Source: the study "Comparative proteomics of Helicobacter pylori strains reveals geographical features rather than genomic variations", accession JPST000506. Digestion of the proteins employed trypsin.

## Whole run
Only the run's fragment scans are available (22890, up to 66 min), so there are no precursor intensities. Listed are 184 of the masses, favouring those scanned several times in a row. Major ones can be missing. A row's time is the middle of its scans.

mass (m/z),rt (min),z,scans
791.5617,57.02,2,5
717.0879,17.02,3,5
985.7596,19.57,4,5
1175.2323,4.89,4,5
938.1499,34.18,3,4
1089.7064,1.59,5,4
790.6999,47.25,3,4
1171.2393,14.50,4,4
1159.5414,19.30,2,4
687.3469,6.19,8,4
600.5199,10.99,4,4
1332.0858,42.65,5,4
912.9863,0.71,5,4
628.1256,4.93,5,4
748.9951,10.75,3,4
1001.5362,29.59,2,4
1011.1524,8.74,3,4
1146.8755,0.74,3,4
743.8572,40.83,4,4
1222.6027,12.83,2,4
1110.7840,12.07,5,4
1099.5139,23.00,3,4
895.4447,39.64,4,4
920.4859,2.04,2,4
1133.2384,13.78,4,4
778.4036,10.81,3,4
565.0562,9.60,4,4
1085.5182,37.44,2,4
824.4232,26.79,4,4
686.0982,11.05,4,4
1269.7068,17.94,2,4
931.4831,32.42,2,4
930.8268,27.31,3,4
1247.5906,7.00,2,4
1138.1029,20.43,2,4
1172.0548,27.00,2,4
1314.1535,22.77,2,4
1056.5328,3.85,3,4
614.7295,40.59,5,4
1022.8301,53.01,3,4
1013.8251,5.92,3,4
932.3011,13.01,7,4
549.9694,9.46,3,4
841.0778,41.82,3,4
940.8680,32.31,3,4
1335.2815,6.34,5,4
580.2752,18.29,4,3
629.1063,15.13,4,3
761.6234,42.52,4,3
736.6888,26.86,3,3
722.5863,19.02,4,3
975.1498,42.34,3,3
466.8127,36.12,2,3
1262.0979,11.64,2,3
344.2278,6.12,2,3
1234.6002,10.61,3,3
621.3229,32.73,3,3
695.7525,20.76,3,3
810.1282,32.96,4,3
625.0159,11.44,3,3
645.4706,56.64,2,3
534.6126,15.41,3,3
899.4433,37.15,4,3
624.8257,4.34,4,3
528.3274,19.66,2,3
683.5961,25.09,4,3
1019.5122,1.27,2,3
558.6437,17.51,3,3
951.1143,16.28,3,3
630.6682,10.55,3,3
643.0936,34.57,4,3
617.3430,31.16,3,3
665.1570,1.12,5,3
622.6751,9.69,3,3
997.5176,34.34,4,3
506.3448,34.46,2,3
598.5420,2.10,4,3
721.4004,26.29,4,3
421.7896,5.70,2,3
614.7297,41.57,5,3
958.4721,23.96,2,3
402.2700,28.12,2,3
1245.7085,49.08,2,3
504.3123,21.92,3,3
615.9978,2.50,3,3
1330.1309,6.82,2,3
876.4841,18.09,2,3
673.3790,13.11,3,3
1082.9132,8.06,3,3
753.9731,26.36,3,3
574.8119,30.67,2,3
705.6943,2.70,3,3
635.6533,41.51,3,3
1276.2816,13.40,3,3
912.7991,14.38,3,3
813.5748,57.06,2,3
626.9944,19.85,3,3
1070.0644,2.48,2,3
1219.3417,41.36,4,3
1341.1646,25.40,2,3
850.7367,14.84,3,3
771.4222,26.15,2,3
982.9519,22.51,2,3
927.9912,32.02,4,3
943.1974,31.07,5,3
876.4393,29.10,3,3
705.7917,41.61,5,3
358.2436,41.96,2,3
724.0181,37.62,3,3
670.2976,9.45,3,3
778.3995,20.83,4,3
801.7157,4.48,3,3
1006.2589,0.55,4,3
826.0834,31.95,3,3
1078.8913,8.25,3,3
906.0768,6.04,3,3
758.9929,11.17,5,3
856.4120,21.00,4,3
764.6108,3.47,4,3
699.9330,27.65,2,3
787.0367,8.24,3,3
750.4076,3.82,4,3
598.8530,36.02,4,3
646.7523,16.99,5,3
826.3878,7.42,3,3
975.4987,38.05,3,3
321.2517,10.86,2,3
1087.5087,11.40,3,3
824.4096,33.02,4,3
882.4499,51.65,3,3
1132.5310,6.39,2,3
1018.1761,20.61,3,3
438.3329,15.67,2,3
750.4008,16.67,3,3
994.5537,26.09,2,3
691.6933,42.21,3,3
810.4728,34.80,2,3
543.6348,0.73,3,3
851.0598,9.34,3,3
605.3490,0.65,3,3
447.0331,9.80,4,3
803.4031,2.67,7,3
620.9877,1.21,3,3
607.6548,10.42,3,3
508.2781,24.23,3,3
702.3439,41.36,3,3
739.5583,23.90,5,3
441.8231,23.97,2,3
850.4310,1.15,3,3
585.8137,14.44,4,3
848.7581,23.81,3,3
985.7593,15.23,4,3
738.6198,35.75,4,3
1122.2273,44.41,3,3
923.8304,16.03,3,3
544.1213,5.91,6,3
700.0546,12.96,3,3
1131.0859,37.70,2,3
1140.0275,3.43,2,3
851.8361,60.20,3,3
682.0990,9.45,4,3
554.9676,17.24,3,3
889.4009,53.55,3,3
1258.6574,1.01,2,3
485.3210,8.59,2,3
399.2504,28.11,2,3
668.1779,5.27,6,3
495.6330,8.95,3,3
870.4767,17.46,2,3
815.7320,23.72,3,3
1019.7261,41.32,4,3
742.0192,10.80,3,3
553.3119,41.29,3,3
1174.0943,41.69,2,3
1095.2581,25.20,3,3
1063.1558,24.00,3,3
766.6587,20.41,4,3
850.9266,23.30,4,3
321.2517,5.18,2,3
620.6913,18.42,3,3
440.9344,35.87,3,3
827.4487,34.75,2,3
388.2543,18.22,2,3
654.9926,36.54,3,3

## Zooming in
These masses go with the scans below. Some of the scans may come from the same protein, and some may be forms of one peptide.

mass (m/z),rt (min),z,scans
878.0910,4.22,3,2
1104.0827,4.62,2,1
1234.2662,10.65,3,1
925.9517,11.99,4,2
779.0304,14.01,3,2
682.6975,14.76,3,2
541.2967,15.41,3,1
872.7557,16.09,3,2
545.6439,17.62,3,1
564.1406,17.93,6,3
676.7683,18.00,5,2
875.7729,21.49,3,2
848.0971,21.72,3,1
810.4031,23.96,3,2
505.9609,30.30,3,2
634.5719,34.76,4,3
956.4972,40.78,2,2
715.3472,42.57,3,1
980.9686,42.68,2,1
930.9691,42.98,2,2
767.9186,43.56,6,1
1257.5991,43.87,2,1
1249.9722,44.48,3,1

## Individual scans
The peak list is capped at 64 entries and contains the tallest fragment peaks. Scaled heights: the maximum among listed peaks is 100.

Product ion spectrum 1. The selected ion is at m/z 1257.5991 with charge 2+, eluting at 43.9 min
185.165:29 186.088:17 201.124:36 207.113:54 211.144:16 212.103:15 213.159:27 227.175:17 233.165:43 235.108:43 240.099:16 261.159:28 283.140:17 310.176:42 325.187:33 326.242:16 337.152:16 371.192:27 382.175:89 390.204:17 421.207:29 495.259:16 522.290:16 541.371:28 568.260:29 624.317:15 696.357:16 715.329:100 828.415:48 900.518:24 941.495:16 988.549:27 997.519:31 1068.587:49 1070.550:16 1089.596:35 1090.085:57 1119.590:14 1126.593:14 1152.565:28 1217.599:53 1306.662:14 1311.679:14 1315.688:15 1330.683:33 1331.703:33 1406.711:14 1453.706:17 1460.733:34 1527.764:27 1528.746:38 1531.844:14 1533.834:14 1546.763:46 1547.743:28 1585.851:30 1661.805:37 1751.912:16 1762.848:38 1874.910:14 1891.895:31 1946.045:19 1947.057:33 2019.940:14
ID: AYFLEQTDSEIFELIFEEYK - 0.99
Source protein: Serine hydroxymethyltransferase (glyA, P56089)
Peak labels:
207.113  a2
227.175  internal LI
233.165  internal FL-CO
235.108  b2
261.159  internal FL
310.176  y2
371.192  internal LEQ
382.175  b3
390.204  internal FLE
421.207  y3-H2O
495.259  b4
568.260  y4
715.329  y5
828.415  y6
941.495  y7
1070.550  y8
1217.599  y9
1330.683  y10
1528.746  y12-H2O
1546.763  y12
1661.805  y13
1762.848  y14
2019.940  y16

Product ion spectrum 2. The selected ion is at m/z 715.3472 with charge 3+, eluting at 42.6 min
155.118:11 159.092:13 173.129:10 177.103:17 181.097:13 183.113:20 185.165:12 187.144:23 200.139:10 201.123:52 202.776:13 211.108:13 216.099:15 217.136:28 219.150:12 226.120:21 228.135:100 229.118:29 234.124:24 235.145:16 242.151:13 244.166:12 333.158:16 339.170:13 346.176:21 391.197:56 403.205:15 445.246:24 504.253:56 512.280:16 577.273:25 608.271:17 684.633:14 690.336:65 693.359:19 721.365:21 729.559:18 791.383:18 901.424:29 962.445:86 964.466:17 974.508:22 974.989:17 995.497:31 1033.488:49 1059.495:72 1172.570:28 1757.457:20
ID: ATAGFFVGVNFAGNTWTNNR - 0.90
Source protein: Outer membrane protein (F7218_02955, A0A7K1NZG1)
Peak labels:
159.092  immonium W
226.120  b3-H2O
333.158  internal NFA
403.205  y3
504.253  y4
577.273  b6-H2O
690.336  y5
791.383  y6
962.445  y8
1033.488  y9

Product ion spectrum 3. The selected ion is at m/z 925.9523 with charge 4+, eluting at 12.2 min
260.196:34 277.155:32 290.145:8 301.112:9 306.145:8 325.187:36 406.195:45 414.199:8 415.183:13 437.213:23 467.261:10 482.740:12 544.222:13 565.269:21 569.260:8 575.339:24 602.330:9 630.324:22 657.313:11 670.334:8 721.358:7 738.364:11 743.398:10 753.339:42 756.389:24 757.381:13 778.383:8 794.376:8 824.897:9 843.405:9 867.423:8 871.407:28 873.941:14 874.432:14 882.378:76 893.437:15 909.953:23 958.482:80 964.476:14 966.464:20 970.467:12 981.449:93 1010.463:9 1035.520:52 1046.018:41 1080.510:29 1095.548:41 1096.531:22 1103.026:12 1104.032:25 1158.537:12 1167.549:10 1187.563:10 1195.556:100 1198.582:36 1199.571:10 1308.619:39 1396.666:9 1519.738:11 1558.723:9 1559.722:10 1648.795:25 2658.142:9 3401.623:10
ID: YLEYPQVAAYLGQDGTNAVEFYLHPNGDISDLK - 0.99
Source protein: Energy transducer TonB (HG562_03990, A0AAE7P672)
Peak labels:
260.196  y2
277.155  b2
301.112  internal GQD
306.145  internal AAY
325.187  internal PQV
406.195  b3
414.199  internal LGQD
467.261  internal PQVAA
569.260  b4
575.339  y5
630.324  internal PQVAAY
778.383  y21+++
794.376  b6
843.405  y8-H2O
873.941  y15++
893.437  b7
958.482  y9
964.476  b8
966.464  y17++
1035.520  b9
1095.548  y10
1103.026  y20++
1158.537  y21-NH3++
1195.556  y22++
1198.582  b10

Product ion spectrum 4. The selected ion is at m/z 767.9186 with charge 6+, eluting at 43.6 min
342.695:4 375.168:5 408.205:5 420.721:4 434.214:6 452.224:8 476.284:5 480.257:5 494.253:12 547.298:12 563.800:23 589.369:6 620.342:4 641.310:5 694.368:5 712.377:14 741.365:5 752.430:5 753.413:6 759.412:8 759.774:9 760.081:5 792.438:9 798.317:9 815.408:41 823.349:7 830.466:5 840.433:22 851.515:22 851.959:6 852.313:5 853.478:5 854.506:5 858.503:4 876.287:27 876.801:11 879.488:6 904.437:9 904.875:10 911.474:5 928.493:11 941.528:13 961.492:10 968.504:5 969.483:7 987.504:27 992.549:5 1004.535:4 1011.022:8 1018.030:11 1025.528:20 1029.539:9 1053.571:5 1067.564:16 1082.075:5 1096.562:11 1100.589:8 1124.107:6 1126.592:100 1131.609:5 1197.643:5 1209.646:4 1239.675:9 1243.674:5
ID: VNHTIFQFLVNVGIRTNIFEHHGIEFGIKIPTLPNYFFK via the M+2 peak - 0.70 / VNHTIFQFLVN[Deamidated]VGIRTNIFEHHGIEFGIKIPTLPNYFFK via the M+1 peak - 0.10 / VNHTIFQFLVNVGIRTN[Deamidated]IFEHHGIEFGIKIPTLPNYFFK via the M+1 peak - 0.10
A deamidated peptide is hard to tell from a heavier isotope of the unmodified one.
Source protein: Outer membrane protein (F7218_02955, A0A7K1NZG1)
Peak labels (first sequence):
375.168  internal PNY
408.205  y6++
420.721  b7++
434.214  b4-H2O
452.224  b4
494.253  b8++
547.298  b5-H2O
563.800  y9++
620.342  y10++
694.368  b6-H2O
712.377  b6
753.413  y19+++
815.408  y6
840.433  b7
911.474  y7-NH3
928.493  y7
987.504  b8
992.549  y17++
1029.539  y8
1100.589  b9
1126.592  y9
1239.675  y10

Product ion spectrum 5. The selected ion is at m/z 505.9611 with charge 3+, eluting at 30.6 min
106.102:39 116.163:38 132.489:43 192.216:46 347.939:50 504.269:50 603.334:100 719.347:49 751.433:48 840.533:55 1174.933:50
ID: IFTPIDIIVDEIK - 0.60
Source protein: a variant or close relative of YhdP central domain-containing protein (DD776_03245, A0A496JHZ4), if the peptide is right
Peak labels:
504.269  y4
603.334  y5

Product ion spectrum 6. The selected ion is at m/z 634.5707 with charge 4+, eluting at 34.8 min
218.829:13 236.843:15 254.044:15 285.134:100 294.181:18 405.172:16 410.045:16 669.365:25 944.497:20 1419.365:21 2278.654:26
ID: FHPIKEDFDFLTTGAFEVFFK - 0.60
Source protein: 3,4-dihydroxy-2-butanone 4-phosphate synthase (ribB, A0A1Q9J9M0), if the peptide is right
Peak labels:
285.134  b2
294.181  y2
669.365  y5
944.497  y8

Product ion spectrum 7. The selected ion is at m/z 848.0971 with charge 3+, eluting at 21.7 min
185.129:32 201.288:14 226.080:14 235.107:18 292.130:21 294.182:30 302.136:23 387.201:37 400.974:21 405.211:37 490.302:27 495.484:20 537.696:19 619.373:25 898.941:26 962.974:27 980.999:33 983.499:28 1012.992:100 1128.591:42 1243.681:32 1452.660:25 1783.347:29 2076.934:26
ID: LGFSITEAVDGEDGLNKLEM[Oxidation]LFK - 0.60
Source protein: Chemotaxis protein CheV3 (cheV3, O25154), if the peptide is right
Peak labels:
292.130  internal GFS
294.182  y2
302.136  internal TEA
387.201  b4-H2O
405.211  b4
490.302  y4-CH4SO
980.999  y18-CH4SO++
1012.992  y18++

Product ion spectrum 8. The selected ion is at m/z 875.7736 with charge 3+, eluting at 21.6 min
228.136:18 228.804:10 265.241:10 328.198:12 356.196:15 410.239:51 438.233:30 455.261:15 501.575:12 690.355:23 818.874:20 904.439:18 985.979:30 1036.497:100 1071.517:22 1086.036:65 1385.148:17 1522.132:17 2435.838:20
ID: VGANLVTYGVGTDFLYNFFERSR - 0.60
Source protein: Hop family outer membrane protein HopF (hopF, A0A7K1NYD2), if the peptide is right
Peak labels:
228.136  b3
356.196  internal GANL
438.233  b5-NH3
455.261  b5
904.439  y15++
985.979  y16++
1036.497  y17++
1086.036  y18++

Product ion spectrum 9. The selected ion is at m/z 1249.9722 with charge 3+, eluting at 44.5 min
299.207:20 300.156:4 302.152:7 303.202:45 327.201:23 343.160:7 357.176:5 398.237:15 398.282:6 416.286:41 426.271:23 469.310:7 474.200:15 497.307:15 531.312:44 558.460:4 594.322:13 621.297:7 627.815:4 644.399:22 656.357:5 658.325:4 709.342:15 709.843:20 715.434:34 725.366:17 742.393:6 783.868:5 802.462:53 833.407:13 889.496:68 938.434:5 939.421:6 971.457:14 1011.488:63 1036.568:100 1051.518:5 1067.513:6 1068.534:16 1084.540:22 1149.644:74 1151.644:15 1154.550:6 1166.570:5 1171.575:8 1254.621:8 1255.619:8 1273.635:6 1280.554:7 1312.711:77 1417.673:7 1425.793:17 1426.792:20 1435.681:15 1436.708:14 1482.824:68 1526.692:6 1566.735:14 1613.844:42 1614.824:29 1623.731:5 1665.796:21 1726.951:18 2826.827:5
ID: VGGIVANMNDLSTYMVENLLMGLYLFSSALDLGVK - 0.99
Source protein: GDP-L-fucose synthase (fcl, A0AB36KGJ4)
Peak labels:
299.207  a4
300.156  internal ALD
302.152  internal LMG
303.202  y3
327.201  b4
343.160  internal NDL
357.176  internal ENL
398.237  internal IVAN
416.286  y4
426.271  b5
469.310  a6
474.200  internal MNDL
497.307  b6
531.312  y5
594.322  b7-NH3
644.399  y6
715.434  y7
725.366  b8-NH3
742.393  b8
802.462  y8
889.496  y9
971.457  b10
1036.568  y10
1067.513  b11-NH3
1084.540  b11
1149.644  y11
1154.550  b12-NH3
1171.575  b12
1254.621  b13-H2O
1255.619  b13-H2O iso1
1312.711  y12
1417.673  b14-H2O
1425.793  y13
1426.792  y13 iso1
1435.681  b14
1482.824  y14
1566.735  b15
1613.844  y15
1665.796  b16
1726.951  y16

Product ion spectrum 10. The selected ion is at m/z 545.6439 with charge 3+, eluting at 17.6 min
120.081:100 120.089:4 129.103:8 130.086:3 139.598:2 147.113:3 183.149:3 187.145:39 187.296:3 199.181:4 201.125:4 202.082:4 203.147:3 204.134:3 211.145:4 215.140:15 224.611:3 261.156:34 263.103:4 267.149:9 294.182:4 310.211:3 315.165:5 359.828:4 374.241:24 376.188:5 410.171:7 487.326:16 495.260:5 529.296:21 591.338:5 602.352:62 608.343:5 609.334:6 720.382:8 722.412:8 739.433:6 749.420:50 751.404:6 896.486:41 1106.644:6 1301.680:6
ID: TLLNSPLFFDILGGK - 0.99
Source protein: Heat-inducible transcription repressor HrcA (hrcA, O24933)
Peak labels:
120.081  immonium F
129.103  y1-H2O
130.086  y1-NH3
147.113  y1
183.149  internal PL-CO
187.145  a2
202.082  internal NS
204.134  y2
211.145  internal PL
215.140  b2
261.156  y3
263.103  internal FD
310.211  b3-H2O
315.165  internal LNS
374.241  y4
376.188  internal FDI
410.171  internal FFD
487.326  y5
529.296  b5
602.352  y6
608.343  b6-H2O
609.334  b6-NH3
722.412  b7-NH3
739.433  b7
749.420  y7
896.486  y8

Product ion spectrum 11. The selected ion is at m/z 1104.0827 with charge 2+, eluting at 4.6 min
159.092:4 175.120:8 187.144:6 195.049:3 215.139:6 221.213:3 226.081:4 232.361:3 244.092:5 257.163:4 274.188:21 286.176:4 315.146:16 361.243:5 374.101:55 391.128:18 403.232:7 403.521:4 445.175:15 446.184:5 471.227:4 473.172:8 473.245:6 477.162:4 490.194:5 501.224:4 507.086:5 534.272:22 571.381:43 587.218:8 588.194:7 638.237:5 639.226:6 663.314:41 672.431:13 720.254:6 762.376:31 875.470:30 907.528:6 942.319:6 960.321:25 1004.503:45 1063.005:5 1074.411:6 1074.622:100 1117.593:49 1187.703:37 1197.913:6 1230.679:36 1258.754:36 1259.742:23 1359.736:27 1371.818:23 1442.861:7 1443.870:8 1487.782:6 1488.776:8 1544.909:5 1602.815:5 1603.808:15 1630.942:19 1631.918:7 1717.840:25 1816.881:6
ID: WAGMMSTALALPASFTPLTLK - 0.98
Source protein: Ni/Fe hydrogenase (BIZ48_03020, A0A1Q9J9Y9)
Peak labels:
159.092  immonium W
286.176  internal TAL
315.146  b3
361.243  y3
446.184  b4
571.381  y5
672.431  y6
1074.622  y10
1187.703  y11
1258.754  y12
1371.818  y13
1442.861  y14
1443.870  y14 iso1
1630.942  y16
Probable co-eluting peptide: QDM[Oxidation]VDDQELLELVEMEVR [z=2] - y1 175.120, b2 244.092, y2 274.188, b3 391.128, y3 403.232, b4 490.194, y4 534.272, y5 663.314, b6 720.254, y6 762.376, y7 875.470, y8 1004.503, y9 1117.593, y10 1230.679, y12 1487.782, y14 1717.840

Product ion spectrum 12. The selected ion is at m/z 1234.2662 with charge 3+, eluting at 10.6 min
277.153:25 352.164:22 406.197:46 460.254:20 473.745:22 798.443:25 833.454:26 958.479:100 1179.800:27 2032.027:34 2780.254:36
Same neutral mass as scan 3, in a different charge state, but 2 min earlier. Shared peaks include that scan's b2, b3 and y9.
ID: YLEYPQVAAYLGQDGTNAVEFYLHPNGDISDLK - 0.60
Source protein: Energy transducer TonB (HG562_03990, A0AAE7P672), if the peptide is right
Peak labels:
277.153  b2
406.197  b3
958.479  y9

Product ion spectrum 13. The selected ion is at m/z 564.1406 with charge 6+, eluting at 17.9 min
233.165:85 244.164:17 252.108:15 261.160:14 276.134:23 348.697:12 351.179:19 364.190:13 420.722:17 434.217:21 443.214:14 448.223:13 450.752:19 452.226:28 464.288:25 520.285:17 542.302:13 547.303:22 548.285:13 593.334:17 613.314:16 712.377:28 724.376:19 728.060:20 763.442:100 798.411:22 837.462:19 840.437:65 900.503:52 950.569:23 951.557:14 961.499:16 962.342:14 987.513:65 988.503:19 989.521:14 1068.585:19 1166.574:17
ID: VNHTIFQFLVNVGIRTNIFEHHGIEFGIK - 0.90
Source protein: Outer membrane protein (F7218_02955, A0A7K1NZG1)
Peak labels:
233.165  internal IF-CO
252.108  internal NH
261.160  internal IF
276.134  internal FQ
351.179  b3
420.722  b7++
434.217  b4-H2O
450.752  y8++
452.226  b4
464.288  y4
547.303  b5-H2O
548.285  b5-NH3
593.334  y5
712.377  b6
763.442  y7
840.437  b7
900.503  y8
987.513  b8

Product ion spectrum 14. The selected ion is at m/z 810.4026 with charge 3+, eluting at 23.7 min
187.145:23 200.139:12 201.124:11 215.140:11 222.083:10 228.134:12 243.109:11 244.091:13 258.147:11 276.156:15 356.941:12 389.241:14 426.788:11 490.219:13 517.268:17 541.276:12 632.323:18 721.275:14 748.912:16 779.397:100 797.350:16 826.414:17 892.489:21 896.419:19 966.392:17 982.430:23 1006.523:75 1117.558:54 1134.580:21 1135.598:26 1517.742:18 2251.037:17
ID: NAPNNEDLNVTLQNIFNEIEK - 0.90
Source protein: a variant or close relative of site-specific DNA-methyltransferase (adenine-specific) (BIZ48_03595, A0A1Q9J9G4)
Peak labels:
187.145  internal TL-CO
200.139  internal LN-CO
201.124  internal VT
215.140  internal TL
228.134  internal LN
243.109  internal QN
258.147  y2-H2O
276.156  y2
389.241  y3
632.323  y5
779.397  y6
892.489  y7
982.430  b9
1006.523  y8
1117.558  y9-NH3
1134.580  y9

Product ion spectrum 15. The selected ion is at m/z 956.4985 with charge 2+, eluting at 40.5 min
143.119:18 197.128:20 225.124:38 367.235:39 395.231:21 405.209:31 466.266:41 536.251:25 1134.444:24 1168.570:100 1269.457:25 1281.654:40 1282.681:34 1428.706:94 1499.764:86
ID: ELGIAFIDYLQLMSGNK - 0.90
Source protein: a variant or close relative of Replicative DNA helicase DnaB (dnaB, O25916)
Peak labels:
225.124  b2-H2O
395.231  b4-H2O
405.209  y4
466.266  b5-H2O
536.251  y5
1168.570  y10
1281.654  y11
1499.764  y13

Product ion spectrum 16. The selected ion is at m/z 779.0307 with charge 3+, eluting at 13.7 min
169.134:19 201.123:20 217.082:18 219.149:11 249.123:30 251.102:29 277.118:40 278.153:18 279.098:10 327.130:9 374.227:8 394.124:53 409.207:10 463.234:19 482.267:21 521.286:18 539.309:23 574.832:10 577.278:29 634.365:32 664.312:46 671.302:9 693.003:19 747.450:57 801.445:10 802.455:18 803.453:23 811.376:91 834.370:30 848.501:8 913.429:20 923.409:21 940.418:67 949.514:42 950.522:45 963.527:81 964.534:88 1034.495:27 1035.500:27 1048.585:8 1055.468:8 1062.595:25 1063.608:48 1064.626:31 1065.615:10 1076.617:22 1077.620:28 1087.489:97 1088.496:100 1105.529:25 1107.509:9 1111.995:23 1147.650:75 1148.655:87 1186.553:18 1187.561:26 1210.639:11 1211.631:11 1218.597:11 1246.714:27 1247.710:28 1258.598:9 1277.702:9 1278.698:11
ID: not identified

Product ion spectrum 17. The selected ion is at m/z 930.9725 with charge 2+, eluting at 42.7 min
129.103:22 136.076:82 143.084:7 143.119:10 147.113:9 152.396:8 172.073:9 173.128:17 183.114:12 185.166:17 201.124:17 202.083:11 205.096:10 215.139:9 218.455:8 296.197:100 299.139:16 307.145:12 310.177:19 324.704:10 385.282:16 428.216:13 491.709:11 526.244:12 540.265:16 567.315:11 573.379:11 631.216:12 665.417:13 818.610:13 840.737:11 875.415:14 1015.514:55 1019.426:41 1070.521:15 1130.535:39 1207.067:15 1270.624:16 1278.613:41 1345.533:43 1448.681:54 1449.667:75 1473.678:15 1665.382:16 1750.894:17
ID: ISLVGNFDGTGFLTEYK - 0.90
Source protein: Uncharacterized protein (HK440_06495, A0AAE7DVU3)
Peak labels:
129.103  y1-H2O
136.076  immonium Y
147.113  y1
172.073  internal GN
173.128  a2
183.114  b2-H2O
201.124  b2
205.096  internal GF
215.139  internal LT
296.197  b3-H2O
310.177  y2
540.265  y4
567.315  b6-NH3
1015.514  y9
1130.535  y10
1448.681  y13

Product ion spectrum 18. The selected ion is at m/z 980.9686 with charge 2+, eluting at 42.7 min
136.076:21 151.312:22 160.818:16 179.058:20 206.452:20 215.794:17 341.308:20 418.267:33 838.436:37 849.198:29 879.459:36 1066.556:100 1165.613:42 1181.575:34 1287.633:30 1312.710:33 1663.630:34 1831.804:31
ID: EEDGAFFVIDYQTSLAR - 0.90
Source protein: Hop family outer membrane protein HopF (hopF, A0A7K1NYD2)
Peak labels:
136.076  immonium Y
838.436  y7
1066.556  y9
1165.613  y10
1312.710  y11

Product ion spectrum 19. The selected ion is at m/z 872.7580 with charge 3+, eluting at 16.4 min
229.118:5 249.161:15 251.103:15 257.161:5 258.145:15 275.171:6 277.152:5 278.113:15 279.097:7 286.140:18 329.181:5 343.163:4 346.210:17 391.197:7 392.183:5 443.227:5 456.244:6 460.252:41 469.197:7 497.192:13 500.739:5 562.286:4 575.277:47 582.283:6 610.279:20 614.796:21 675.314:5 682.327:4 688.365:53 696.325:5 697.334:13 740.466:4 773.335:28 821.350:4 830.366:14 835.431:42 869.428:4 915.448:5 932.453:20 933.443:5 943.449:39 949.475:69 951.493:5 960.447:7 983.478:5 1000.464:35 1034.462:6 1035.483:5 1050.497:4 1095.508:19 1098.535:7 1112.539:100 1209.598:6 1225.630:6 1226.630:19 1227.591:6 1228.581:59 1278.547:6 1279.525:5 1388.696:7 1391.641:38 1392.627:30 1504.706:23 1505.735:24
ID: MNNHLYGLGIDYLYNFIDNAQK - 0.99
Source protein: a variant or close relative of Outer membrane protein (BB413_03880, A0A2A6XDN1)
Peak labels:
229.118  internal ID
251.103  internal DY-CO
257.161  y2-H2O
258.145  y2-NH3
275.171  y2
278.113  internal YN
279.097  internal DY
286.140  internal GID
329.181  y3-NH3
343.163  internal IDN
346.210  y3
391.197  internal LYN
392.183  internal IDY
443.227  y4-NH3
460.252  y4
469.197  a4
497.192  b4
500.739  b9++
575.277  y5
582.283  a5
610.279  b5
614.796  b11++
688.365  y6
696.325  b12++
773.335  b6
830.366  b7
835.431  y7
915.448  a8
932.453  y8-NH3
943.449  b8
949.475  y8
1000.464  b9
1095.508  y9-NH3
1112.539  y9
1225.630  y10
1228.581  b11
1388.696  y11
1391.641  b12
1504.706  b13

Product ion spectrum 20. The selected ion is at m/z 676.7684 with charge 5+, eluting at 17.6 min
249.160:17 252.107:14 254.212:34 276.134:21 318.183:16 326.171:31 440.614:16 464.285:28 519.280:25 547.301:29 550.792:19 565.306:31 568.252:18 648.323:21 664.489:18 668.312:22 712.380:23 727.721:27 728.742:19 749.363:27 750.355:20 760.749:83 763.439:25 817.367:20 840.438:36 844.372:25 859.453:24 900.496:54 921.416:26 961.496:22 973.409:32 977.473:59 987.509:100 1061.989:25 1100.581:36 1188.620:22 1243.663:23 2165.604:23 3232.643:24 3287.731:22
The same neutral mass as scan 13, in a different charge state and at about the same time. The peaks in common include that scan's b6, b7, b8, y4, y7 and y8.
ID: VNHTIFQFLVNVGIRTNIFEHHGIEFGIK - 0.90
Source protein: Outer membrane protein (F7218_02955, A0A7K1NZG1)
Peak labels:
252.107  internal NH
276.134  internal FQ
318.183  internal FGI
464.285  y4
519.280  y9++
547.301  b5-H2O
550.792  b9++
565.306  b5
648.323  y11-H2O++
712.380  b6
727.721  y19+++
760.749  y20+++
763.439  y7
840.438  b7
900.496  y8
987.509  b8
1100.581  b9

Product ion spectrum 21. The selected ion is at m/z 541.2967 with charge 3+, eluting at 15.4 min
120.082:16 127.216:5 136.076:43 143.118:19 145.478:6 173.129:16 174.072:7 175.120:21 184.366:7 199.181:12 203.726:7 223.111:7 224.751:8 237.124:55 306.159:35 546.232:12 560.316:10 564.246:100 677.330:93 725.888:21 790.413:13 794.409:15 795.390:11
ID: none found

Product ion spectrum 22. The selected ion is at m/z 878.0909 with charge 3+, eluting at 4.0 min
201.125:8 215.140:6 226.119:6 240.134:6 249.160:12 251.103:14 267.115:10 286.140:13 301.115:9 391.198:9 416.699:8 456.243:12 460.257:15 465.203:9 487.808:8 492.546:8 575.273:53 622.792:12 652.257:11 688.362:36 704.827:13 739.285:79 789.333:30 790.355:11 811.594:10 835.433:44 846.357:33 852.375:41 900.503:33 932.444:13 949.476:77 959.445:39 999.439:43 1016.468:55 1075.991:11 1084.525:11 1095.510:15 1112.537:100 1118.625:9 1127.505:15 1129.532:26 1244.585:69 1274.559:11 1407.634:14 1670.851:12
Against scan 19, the neutral mass is about 16.00 Da heavier. Recurring here: that scan's y4, y5, y6, y7, y8 and y9. Shifted by that mass: scan 19's b6 to 789.333, b7 to 846.357, b8 to 959.445, b9 to 1016.468, b11 to 1244.585.
ID: M[Oxidation]NNHLYGLGIDYLYNFIDNAQK - 0.99
Source protein: a variant or close relative of Outer membrane protein (BB413_03880, A0A2A6XDN1)
Peak labels:
286.140  internal GID
301.115  internal DNA
391.198  internal LYN
460.257  y4
575.273  y5
622.792  b11++
688.362  y6
789.333  b6
835.433  y7
846.357  b7
932.444  y8-NH3
949.476  y8
959.445  b8
999.439  b9-NH3
1016.468  b9
1095.510  y9-NH3
1112.537  y9
1129.532  b10
1244.585  b11
1407.634  b12

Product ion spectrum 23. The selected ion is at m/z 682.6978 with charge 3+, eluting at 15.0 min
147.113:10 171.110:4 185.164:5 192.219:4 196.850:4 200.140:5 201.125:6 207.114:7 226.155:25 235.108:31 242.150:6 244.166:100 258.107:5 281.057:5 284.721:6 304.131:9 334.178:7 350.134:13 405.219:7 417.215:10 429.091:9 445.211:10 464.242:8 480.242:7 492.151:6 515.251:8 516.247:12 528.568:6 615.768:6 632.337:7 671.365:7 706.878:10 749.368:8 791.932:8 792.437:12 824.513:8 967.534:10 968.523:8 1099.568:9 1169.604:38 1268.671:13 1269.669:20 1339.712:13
ID: unknown

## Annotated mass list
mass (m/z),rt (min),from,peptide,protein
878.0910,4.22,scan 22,M[Oxidation]NNHLYGLGIDYLYNFIDNAQK,a variant or close relative of Outer membrane protein (A0A2A6XDN1)
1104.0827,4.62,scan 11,WAGMMSTALALPASFTPLTLK,Ni/Fe hydrogenase (A0A1Q9J9Y9)
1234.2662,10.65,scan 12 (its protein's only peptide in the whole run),YLEYPQVAAYLGQDGTNAVEFYLHPNGDISDLK (uncertain),"Energy transducer TonB (A0AAE7P672), if the peptide is right (rests on one peptide)"
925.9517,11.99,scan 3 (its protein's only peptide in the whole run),YLEYPQVAAYLGQDGTNAVEFYLHPNGDISDLK,Energy transducer TonB (A0AAE7P672) (rests on one peptide)
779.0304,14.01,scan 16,no label,-
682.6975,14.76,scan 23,no label,-
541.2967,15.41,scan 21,no label,-
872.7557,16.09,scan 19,MNNHLYGLGIDYLYNFIDNAQK,a variant or close relative of Outer membrane protein (A0A2A6XDN1)
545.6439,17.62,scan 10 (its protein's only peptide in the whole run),TLLNSPLFFDILGGK,hrcA (rests on one peptide)
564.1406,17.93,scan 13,VNHTIFQFLVNVGIRTNIFEHHGIEFGIK,Outer membrane protein (A0A7K1NZG1)
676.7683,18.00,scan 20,VNHTIFQFLVNVGIRTNIFEHHGIEFGIK,Outer membrane protein (A0A7K1NZG1)
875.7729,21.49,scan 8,VGANLVTYGVGTDFLYNFFERSR (uncertain),"hopF, if the peptide is right"
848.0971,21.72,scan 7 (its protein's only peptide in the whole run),LGFSITEAVDGEDGLNKLEM[Oxidation]LFK (uncertain),"cheV3, if the peptide is right (rests on one peptide)"
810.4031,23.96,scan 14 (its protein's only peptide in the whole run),NAPNNEDLNVTLQNIFNEIEK,a variant or close relative of site-specific DNA-methyltransferase (adenine-specific) (A0A1Q9J9G4) (rests on one peptide)
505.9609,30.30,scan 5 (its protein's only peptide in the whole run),IFTPIDIIVDEIK (uncertain),"a variant or close relative of YhdP central domain-containing protein (A0A496JHZ4), if the peptide is right (rests on one peptide)"
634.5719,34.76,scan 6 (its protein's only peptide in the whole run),FHPIKEDFDFLTTGAFEVFFK (uncertain),"ribB, if the peptide is right (rests on one peptide)"
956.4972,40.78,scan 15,ELGIAFIDYLQLMSGNK,a variant or close relative of dnaB
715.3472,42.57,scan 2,ATAGFFVGVNFAGNTWTNNR,Outer membrane protein (A0A7K1NZG1)
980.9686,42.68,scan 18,EEDGAFFVIDYQTSLAR,hopF
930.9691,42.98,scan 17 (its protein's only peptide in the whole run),ISLVGNFDGTGFLTEYK,Uncharacterized protein (A0AAE7DVU3) (rests on one peptide)
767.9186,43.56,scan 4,VNHTIFQFLVNVGIRTNIFEHHGIEFGIKIPTLPNYFFK via the M+2 peak (uncertain),Outer membrane protein (A0A7K1NZG1)
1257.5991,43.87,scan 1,AYFLEQTDSEIFELIFEEYK,glyA
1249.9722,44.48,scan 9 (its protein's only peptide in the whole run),VGGIVANMNDLSTYMVENLLMGLYLFSSALDLGVK,fcl (rests on one peptide)

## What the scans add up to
- Scans 2, 4, 13 and 20: 3 peptides of Outer membrane protein (F7218_02955, A0A7K1NZG1). These scans cover residues 227-246 and 302-340 of its 388 residues.